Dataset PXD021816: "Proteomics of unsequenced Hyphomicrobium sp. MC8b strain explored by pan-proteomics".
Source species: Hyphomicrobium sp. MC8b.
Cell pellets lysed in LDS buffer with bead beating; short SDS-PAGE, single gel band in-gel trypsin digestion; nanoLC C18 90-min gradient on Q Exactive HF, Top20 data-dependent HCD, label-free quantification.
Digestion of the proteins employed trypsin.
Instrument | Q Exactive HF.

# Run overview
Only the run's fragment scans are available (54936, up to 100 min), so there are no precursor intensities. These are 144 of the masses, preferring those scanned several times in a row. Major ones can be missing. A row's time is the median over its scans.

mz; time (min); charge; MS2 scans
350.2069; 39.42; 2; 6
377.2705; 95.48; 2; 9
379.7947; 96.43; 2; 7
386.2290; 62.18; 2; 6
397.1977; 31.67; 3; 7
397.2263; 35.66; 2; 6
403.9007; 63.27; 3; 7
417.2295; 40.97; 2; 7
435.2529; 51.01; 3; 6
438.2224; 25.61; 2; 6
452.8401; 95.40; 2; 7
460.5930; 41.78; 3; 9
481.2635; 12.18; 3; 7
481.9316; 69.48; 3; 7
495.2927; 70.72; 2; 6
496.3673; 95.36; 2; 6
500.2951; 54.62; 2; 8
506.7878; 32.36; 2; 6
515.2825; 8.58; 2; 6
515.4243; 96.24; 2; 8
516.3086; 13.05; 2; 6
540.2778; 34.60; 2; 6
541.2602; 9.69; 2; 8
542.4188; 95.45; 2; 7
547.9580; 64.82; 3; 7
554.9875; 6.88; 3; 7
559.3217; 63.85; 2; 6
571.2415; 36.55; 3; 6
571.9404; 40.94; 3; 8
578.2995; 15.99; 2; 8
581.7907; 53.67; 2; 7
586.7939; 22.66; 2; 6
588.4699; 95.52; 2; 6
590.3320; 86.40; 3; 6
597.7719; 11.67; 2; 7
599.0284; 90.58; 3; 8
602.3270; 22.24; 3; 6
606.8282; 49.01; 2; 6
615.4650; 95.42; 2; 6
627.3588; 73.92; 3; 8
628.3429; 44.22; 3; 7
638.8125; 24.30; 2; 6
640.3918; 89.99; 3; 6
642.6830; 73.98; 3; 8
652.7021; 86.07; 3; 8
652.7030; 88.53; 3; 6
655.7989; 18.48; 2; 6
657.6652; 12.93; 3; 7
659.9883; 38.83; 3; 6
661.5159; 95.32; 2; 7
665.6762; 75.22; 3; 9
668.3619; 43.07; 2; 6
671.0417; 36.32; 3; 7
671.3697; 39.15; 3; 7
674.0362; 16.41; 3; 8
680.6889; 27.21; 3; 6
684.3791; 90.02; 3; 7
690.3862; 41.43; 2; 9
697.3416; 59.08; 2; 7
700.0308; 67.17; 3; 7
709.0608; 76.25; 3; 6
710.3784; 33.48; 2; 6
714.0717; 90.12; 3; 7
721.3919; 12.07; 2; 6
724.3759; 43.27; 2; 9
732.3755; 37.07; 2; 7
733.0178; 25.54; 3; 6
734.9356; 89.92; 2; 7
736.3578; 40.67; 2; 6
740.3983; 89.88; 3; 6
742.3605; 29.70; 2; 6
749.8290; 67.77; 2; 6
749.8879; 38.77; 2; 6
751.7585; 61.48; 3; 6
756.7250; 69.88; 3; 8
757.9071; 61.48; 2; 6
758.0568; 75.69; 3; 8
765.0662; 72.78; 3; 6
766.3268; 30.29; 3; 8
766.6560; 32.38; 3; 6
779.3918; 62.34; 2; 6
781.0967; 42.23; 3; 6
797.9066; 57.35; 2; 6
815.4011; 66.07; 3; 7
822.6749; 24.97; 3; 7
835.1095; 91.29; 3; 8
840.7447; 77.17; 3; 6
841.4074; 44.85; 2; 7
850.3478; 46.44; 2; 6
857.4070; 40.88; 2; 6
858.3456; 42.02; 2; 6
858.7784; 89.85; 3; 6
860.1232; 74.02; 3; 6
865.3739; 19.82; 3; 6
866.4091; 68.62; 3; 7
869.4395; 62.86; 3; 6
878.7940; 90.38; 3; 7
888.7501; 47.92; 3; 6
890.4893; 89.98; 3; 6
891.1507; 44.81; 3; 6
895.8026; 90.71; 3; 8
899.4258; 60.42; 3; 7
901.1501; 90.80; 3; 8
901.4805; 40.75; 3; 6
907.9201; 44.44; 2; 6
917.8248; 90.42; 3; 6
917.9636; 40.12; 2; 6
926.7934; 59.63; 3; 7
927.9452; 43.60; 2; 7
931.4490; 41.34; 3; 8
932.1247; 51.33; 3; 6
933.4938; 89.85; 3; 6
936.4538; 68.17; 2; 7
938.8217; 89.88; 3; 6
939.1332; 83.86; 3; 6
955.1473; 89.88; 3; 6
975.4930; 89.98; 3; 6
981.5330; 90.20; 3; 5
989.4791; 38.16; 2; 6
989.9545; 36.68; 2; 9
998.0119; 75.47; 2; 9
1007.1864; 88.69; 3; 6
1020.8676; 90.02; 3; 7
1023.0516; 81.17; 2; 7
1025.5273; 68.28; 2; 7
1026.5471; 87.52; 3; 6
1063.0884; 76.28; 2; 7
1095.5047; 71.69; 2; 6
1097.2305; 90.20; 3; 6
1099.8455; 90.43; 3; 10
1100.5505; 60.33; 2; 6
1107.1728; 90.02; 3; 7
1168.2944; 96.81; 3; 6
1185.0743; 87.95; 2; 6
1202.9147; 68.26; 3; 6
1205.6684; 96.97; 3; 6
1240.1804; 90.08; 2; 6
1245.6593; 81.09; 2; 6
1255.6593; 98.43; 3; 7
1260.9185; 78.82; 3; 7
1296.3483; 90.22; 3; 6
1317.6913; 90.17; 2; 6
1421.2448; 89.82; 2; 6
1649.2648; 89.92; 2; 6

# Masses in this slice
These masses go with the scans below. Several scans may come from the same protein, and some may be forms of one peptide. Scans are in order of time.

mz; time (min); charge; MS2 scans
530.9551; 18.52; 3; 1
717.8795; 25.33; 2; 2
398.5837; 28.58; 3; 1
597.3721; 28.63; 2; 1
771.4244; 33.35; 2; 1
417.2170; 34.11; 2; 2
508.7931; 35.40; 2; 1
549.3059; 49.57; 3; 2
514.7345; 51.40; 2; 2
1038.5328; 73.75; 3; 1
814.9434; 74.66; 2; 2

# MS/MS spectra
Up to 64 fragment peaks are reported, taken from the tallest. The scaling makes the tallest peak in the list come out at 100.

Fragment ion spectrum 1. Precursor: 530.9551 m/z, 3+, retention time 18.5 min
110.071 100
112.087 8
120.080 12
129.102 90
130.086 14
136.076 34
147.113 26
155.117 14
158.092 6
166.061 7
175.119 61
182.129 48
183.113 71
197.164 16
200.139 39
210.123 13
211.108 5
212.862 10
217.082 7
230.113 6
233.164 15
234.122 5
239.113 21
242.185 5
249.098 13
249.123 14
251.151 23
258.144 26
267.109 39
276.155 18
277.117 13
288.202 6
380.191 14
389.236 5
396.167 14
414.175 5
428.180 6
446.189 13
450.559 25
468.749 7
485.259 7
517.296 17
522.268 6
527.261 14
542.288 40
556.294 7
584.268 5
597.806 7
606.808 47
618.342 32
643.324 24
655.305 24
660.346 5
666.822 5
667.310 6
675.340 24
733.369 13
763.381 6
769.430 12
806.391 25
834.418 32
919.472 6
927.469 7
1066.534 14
Fragment ions: 175.119 (y1), 660.346 (y6), 468.749 (y8^2+), 542.288 (y9^2+), 606.808 (y10^2+), 675.340 (y11^2+), 450.559 (y11^3+), 242.185 (b2), 158.092 (y1-NH3), 485.259 (y4-NH3), 556.294 (y5-NH3), 643.324 (y6-NH3), 806.391 (y7-NH3), 919.472 (y8-NH3), 1066.534 (y9-NH3), 597.806 (y10-H2O^2+), 666.822 (y11-NH3^2+), 380.191 (int LHE), 396.167 (int HEF-H2O), 414.175 (int HEF), 527.261 (int LHEF), 110.071 (H immonium), 112.087 (R-NH3 immonium), 120.080 (F immonium), 136.076 (Y immonium)
Call: KLHEFIYSAGNRR 99%
Protein: Peptidyl-dipeptidase Dcp (SAMN04488557_3270, A0A1I7NSJ6, Hyphomicrobium facile)
Likely also present: QVTDTGAIEK (2+), giving 147.113 (y1), 276.155 (y2), 389.236 (y3), 517.296 (y5), 618.342 (y6), 733.369 (y7), 834.418 (y8)

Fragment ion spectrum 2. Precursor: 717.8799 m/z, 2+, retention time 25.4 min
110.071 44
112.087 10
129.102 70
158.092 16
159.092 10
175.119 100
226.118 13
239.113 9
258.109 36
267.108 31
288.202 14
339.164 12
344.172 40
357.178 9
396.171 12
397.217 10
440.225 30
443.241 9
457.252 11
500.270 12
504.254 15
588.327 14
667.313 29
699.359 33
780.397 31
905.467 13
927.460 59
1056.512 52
Fragment ions: 175.119 (y1), 504.254 (y5), 667.313 (y6), 780.397 (y7), 927.460 (y8), 1056.512 (y9), 158.092 (y1-NH3), 457.252 (b7-H2O^2+), 239.113 (int HE-CO), 267.108 (int HE), 110.071 (H immonium), 112.087 (R-NH3 immonium)
Call: KLHEFIYSAGNR 98%
Protein: Peptidyl-dipeptidase Dcp (SAMN04488557_3270, A0A1I7NSJ6, Hyphomicrobium facile)

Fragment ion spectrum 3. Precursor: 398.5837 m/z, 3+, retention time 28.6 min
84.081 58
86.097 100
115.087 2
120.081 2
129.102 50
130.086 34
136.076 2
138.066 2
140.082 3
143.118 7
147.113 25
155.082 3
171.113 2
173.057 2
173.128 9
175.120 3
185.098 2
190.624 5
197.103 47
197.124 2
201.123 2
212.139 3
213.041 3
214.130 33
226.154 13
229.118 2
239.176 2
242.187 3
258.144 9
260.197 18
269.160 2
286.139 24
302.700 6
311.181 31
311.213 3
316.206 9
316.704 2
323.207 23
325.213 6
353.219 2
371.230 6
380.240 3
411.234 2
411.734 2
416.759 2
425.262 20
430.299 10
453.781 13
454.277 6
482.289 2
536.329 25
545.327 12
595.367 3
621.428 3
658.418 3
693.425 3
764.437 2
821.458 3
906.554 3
Fragment ions: 147.113 (y1), 260.197 (y2), 430.299 (y4), 545.327 (y5), 658.418 (y6), 214.130 (b2), 311.181 (b3), 536.329 (b5), 325.213 (b6^2+), 764.437 (b7), 821.458 (b8), 411.234 (b8^2+), 129.102 (y1-H2O), 130.086 (y1-NH3), 242.187 (y2-H2O), 197.103 (b2-NH3), 316.206 (b6-H2O^2+), 143.118 (int GL-CO), 171.113 (int GL), 173.057 (int DG), 201.123 (int ID-CO), 226.154 (int PK), 229.118 (int ID), 286.139 (int IDG), 323.207 (int PPK), 84.081 (K-NH3 immonium), 86.097 (L/I immonium), 411.734 (b8^2+ M+1)
Call: GRPPKIDGLLK 99%
Protein: Peptidyl-dipeptidase Dcp (SAMN04488557_3270, A0A1I7NSJ6, Hyphomicrobium facile)

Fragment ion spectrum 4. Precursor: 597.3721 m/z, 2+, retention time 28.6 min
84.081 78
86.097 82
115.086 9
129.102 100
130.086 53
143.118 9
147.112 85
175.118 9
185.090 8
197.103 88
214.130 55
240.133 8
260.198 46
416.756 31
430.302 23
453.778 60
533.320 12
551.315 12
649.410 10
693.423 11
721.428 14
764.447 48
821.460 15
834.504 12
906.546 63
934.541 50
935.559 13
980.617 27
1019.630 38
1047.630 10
Same neutral mass as scan 3, at another charge and at about the same time. Recurring here: that scan's b2, b7, b8, y1, y2 and y4.
Fragment ions: 147.112 (y1), 260.198 (y2), 430.302 (y4), 980.617 (y9), 214.130 (b2), 649.410 (b6), 764.447 (b7), 821.460 (b8), 934.541 (b9), 1047.630 (b10), 129.102 (y1-H2O), 130.086 (y1-NH3), 197.103 (b2-NH3), 906.546 (a9), 1019.630 (a10), 551.315 (int PPKID), 84.081 (K-NH3 immonium), 86.097 (L/I immonium)
Call: GRPPKIDGLLK 99%
Protein: Peptidyl-dipeptidase Dcp (SAMN04488557_3270, A0A1I7NSJ6, Hyphomicrobium facile)

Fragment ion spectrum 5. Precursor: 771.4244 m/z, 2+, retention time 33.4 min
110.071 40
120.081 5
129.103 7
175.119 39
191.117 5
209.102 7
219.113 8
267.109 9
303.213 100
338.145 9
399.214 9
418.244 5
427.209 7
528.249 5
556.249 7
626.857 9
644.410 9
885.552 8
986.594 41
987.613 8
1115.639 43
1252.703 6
Fragment ions: 175.119 (y1), 303.213 (y2), 418.244 (y3), 644.410 (y5), 885.552 (y7), 986.594 (y8), 1115.639 (y9), 1252.703 (y10), 626.857 (y10^2+), 219.113 (b2), 427.209 (b4), 556.249 (b5), 191.117 (a2), 399.214 (a4), 209.102 (int AH), 267.109 (int HE), 338.145 (int AHE), 110.071 (H immonium), 120.081 (F immonium)
Call: FAAHETQILLDKR 99%
Protein: Peptidyl-dipeptidase Dcp (SAMN04488557_3270, A0A1I7NSJ6, Hyphomicrobium facile)

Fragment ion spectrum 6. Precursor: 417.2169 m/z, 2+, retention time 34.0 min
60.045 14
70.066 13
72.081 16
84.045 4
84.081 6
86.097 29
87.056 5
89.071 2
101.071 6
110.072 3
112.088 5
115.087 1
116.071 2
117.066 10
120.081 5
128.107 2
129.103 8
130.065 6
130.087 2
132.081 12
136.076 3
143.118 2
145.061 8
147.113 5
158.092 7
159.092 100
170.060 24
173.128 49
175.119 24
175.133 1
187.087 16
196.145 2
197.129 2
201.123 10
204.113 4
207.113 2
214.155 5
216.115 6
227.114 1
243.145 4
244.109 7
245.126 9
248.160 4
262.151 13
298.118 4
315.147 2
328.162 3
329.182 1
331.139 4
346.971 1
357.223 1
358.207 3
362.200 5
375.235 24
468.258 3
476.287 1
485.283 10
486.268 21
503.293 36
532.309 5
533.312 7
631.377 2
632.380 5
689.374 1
Fragment ions: 175.119 (y1), 262.151 (y2), 375.235 (y3), 503.293 (y4), 689.374 (y5), 145.061 (b2), 331.139 (b3), 158.092 (y1-NH3), 245.126 (y2-NH3), 357.223 (y3-H2O), 358.207 (y3-NH3), 485.283 (y4-H2O), 486.268 (y4-NH3), 243.145 (y4-H2O^2+), 60.045 (a1), 117.066 (a2), 173.128 (int LS-CO), 201.123 (int LS), 216.115 (int GW-CO), 244.109 (int GW), 315.147 (int WQ), 329.182 (int QLS), 84.045 (Q-NH3 immonium), 86.097 (L/I immonium), 101.071 (Q immonium), 112.088 (R-NH3 immonium), 159.092 (W immonium)
Call: SGWQLSR 99%
Protein: Peptidyl-dipeptidase Dcp (SAMN04488557_3270, A0A1I7NSJ6, Hyphomicrobium facile)

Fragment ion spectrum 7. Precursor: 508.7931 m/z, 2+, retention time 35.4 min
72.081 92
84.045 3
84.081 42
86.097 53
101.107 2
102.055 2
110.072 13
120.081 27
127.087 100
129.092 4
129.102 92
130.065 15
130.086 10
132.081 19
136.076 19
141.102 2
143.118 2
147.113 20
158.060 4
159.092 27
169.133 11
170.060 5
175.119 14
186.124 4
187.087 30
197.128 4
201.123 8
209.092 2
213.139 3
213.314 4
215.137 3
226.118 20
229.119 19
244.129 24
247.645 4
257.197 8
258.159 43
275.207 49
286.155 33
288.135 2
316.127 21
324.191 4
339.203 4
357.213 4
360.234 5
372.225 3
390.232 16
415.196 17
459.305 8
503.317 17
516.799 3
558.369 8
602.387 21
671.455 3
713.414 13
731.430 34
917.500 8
Fragment ions: 147.113 (y1), 275.207 (y2), 390.232 (y3), 503.317 (y4), 602.387 (y5), 731.430 (y6), 917.500 (y7), 286.155 (b2), 415.196 (b3), 129.102 (y1-H2O), 130.086 (y1-NH3), 257.197 (y2-H2O), 372.225 (y3-H2O), 713.414 (y6-H2O), 357.213 (y6-H2O^2+), 258.159 (a2), 201.123 (int EV-CO), 229.119 (int EV), 244.129 (int DK), 288.135 (int WE-CO), 316.127 (int WE), 72.081 (V immonium), 84.045 (E-H2O immonium), 84.081 (K-NH3 immonium), 86.097 (L/I immonium), 101.107 (K immonium), 102.055 (E immonium), 159.092 (W immonium)
Call: VWEVLDKK 99%
Protein: Peptidyl-dipeptidase Dcp (SAMN04488557_3270, A0A1I7NSJ6, Hyphomicrobium facile)

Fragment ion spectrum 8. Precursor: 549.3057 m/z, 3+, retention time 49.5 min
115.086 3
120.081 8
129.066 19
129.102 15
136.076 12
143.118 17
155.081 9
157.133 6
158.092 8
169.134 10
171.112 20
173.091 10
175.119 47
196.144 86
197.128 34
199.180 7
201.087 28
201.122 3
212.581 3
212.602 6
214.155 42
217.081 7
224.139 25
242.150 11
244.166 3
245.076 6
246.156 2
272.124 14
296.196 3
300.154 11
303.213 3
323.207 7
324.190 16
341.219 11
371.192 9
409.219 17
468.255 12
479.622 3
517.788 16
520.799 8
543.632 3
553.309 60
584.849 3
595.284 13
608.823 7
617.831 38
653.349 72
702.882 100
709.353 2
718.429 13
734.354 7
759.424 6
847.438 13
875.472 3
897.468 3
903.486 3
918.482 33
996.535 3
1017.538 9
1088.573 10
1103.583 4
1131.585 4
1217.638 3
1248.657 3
Fragment ions: 175.119 (y1), 246.156 (y2), 409.219 (y3), 595.284 (y5), 468.255 (y8^2+), 517.788 (y9^2+), 553.309 (y10^2+), 617.831 (y11^2+), 653.349 (y12^2+), 702.882 (y13^2+), 759.424 (y14^2+), 242.150 (b2), 341.219 (b3), 158.092 (y1-NH3), 734.354 (y6-NH3), 847.438 (y7-NH3), 918.482 (y8-NH3), 1017.538 (y9-NH3), 608.823 (y11-H2O^2+), 224.139 (b2-H2O), 323.207 (b3-H2O), 324.190 (b3-NH3), 214.155 (a2), 543.632 (p-NH3^3+), 143.118 (int VA-CO), 171.112 (int VA), 173.091 (int AE-CO), 201.087 (int AE), 272.124 (int AEA), 300.154 (int VAE), 371.192 (int VAEA), 136.076 (Y immonium)
Call: QIVAEAVALRGEYAR 99%
Protein: Peptidyl-dipeptidase Dcp (SAMN04488557_3270, A0A1I7NSJ6, Hyphomicrobium facile)

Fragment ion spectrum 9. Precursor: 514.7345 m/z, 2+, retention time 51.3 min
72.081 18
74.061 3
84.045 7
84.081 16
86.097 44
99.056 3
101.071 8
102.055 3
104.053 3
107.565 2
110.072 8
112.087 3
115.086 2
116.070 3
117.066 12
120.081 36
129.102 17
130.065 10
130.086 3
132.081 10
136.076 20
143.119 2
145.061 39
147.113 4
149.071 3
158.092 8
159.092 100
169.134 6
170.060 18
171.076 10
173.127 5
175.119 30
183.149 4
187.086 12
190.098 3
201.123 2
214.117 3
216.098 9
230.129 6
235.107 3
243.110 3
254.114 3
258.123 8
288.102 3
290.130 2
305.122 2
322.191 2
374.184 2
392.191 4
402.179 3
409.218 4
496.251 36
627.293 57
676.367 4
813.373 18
Fragment ions: 175.119 (y1), 322.191 (y2), 627.293 (y5), 813.373 (y6), 145.061 (b2), 216.098 (b3), 402.179 (b4), 158.092 (y1-NH3), 117.066 (a2), 374.184 (a4), 230.129 (int AW-CO), 258.123 (int AW), 104.053 (M immonium), 112.087 (R-NH3 immonium), 120.081 (F immonium), 159.092 (W immonium)
Call: SGAWM[Oxidation]SAFR 98%
Protein: Peptidyl-dipeptidase Dcp (SAMN04488557_3270, A0A1I7NSJ6, Hyphomicrobium facile)

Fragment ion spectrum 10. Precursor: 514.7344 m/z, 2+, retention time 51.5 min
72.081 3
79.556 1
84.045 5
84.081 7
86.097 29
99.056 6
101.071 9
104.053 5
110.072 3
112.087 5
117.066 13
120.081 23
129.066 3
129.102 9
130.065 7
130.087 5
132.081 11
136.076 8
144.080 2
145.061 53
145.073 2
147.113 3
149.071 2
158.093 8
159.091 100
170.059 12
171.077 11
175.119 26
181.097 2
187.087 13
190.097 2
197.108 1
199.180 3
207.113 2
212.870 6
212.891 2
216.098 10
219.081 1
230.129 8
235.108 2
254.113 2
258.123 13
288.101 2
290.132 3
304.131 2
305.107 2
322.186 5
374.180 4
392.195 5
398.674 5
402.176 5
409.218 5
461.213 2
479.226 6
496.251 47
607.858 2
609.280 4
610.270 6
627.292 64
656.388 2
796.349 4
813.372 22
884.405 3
The same precursor as scan 9 and at about the same time. Shared peaks include that scan's b2, b3, b4, y1, y2, y5 and y6.
Fragment ions: 175.119 (y1), 322.186 (y2), 627.292 (y5), 813.372 (y6), 884.405 (y7), 145.061 (b2), 216.098 (b3), 402.176 (b4), 158.093 (y1-NH3), 609.280 (y5-H2O), 610.270 (y5-NH3), 796.349 (y6-NH3), 398.674 (y6-NH3^2+), 117.066 (a2), 374.180 (a4), 101.071 (int GA-CO), 129.066 (int GA), 230.129 (int AW-CO), 258.123 (int AW), 104.053 (M immonium), 112.087 (R-NH3 immonium), 120.081 (F immonium), 159.091 (W immonium)
Call: SGAWM[Oxidation]SAFR 98%
Protein: Peptidyl-dipeptidase Dcp (SAMN04488557_3270, A0A1I7NSJ6, Hyphomicrobium facile)

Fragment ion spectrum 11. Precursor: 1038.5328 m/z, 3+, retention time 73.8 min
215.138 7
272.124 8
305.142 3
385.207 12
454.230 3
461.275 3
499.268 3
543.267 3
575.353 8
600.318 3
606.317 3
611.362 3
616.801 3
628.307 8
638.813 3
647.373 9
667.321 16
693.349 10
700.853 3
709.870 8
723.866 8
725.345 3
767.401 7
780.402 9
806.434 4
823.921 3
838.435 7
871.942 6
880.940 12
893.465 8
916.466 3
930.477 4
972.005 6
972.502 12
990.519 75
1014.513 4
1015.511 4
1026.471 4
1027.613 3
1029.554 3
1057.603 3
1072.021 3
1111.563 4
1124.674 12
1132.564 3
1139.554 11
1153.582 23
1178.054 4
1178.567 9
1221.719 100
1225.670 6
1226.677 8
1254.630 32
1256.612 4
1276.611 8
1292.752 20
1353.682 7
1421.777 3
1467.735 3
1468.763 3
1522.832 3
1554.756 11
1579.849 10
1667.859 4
Fragment ions: 606.317 (y6), 693.349 (y7), 806.434 (y8), 893.465 (y9), 990.519 (y10), 1153.582 (y11), 1254.630 (y12), 1353.682 (y13), 1467.735 (y14), 1554.756 (y15), 1667.859 (y16), 215.138 (b2), 499.268 (b4), 628.307 (b5), 1026.471 (b9), 1139.554 (b10), 1276.611 (b11), 638.813 (b11^2+), 667.321 (b12^2+), 723.866 (b13^2+), 780.402 (b14^2+), 823.921 (b15^2+), 880.940 (b16^2+), 930.477 (b17^2+), 972.502 (y10-H2O), 871.942 (b16-H2O^2+), 972.005 (b18-H2O^2+), 1111.563 (a10), 385.207 (int PSIS)
Call: TLFHEFGHGLHGLLSNVTYPSISGTSVSR 99%
Protein: Peptidyl-dipeptidase Dcp (SAMN04488557_3270, A0A1I7NSJ6, Hyphomicrobium facile)

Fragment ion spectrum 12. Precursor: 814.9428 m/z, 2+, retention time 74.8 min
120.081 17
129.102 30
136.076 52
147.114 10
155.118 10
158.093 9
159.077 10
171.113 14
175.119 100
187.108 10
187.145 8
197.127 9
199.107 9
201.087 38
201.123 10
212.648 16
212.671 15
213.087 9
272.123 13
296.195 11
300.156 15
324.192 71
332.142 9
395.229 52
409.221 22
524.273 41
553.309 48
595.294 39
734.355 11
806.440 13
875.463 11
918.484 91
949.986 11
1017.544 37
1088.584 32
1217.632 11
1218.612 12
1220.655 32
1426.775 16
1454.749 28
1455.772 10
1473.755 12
Relative to scan 8, this peptide measures about 17.02 Da lighter. Recurring here: scan 8's y1, y3, y5 and y10^2+. Moved by the same mass: that scan's b3 to 324.192.
Fragment ions: 175.119 (y1), 409.221 (y3), 595.294 (y5), 553.309 (y10^2+), 324.192 (b3), 395.229 (b4), 524.273 (b5), 1220.655 (b12), 1454.749 (b14), 158.093 (y1-NH3), 734.355 (y6-NH3), 918.484 (y8-NH3), 1017.544 (y9-NH3), 1088.584 (y10-NH3), 1217.632 (y11-NH3), 197.127 (a2), 296.195 (a3), 1426.775 (a14), 806.440 (p-NH3^2+), 171.113 (int VA), 201.087 (int AE), 272.123 (int AEA), 300.156 (int VAE), 136.076 (Y immonium)
Call: [Gln->pyro-Glu]-QIVAEAVALRGEYAR 90%
Protein: Peptidyl-dipeptidase Dcp (SAMN04488557_3270, A0A1I7NSJ6, Hyphomicrobium facile)

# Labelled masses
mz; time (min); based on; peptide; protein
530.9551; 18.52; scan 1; KLHEFIYSAGNRR; Peptidyl-dipeptidase Dcp (A0A1I7NSJ6)
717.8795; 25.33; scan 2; KLHEFIYSAGNR; Peptidyl-dipeptidase Dcp (A0A1I7NSJ6)
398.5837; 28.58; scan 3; GRPPKIDGLLK; Peptidyl-dipeptidase Dcp (A0A1I7NSJ6)
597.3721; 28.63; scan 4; GRPPKIDGLLK; Peptidyl-dipeptidase Dcp (A0A1I7NSJ6)
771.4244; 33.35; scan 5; FAAHETQILLDKR; Peptidyl-dipeptidase Dcp (A0A1I7NSJ6)
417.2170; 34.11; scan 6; SGWQLSR; Peptidyl-dipeptidase Dcp (A0A1I7NSJ6)
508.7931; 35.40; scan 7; VWEVLDKK; Peptidyl-dipeptidase Dcp (A0A1I7NSJ6)
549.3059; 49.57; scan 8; QIVAEAVALRGEYAR; Peptidyl-dipeptidase Dcp (A0A1I7NSJ6)
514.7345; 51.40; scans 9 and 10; SGAWM[Oxidation]SAFR; Peptidyl-dipeptidase Dcp (A0A1I7NSJ6)
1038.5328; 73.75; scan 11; TLFHEFGHGLHGLLSNVTYPSISGTSVSR; Peptidyl-dipeptidase Dcp (A0A1I7NSJ6)
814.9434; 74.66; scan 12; [Gln->pyro-Glu]-QIVAEAVALRGEYAR; Peptidyl-dipeptidase Dcp (A0A1I7NSJ6)

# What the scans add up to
- Scans 1, 2, 3, 4, 5, 6, 7, 8, 9, 10, 11 and 12: 9 peptides of Peptidyl-dipeptidase Dcp (SAMN04488557_3270, A0A1I7NSJ6, Hyphomicrobium facile). These scans cover residues 78-84, 112-124, 273-287, 409-416, 435-443, 480-508, 653-665 and 676-686 of its 692 residues.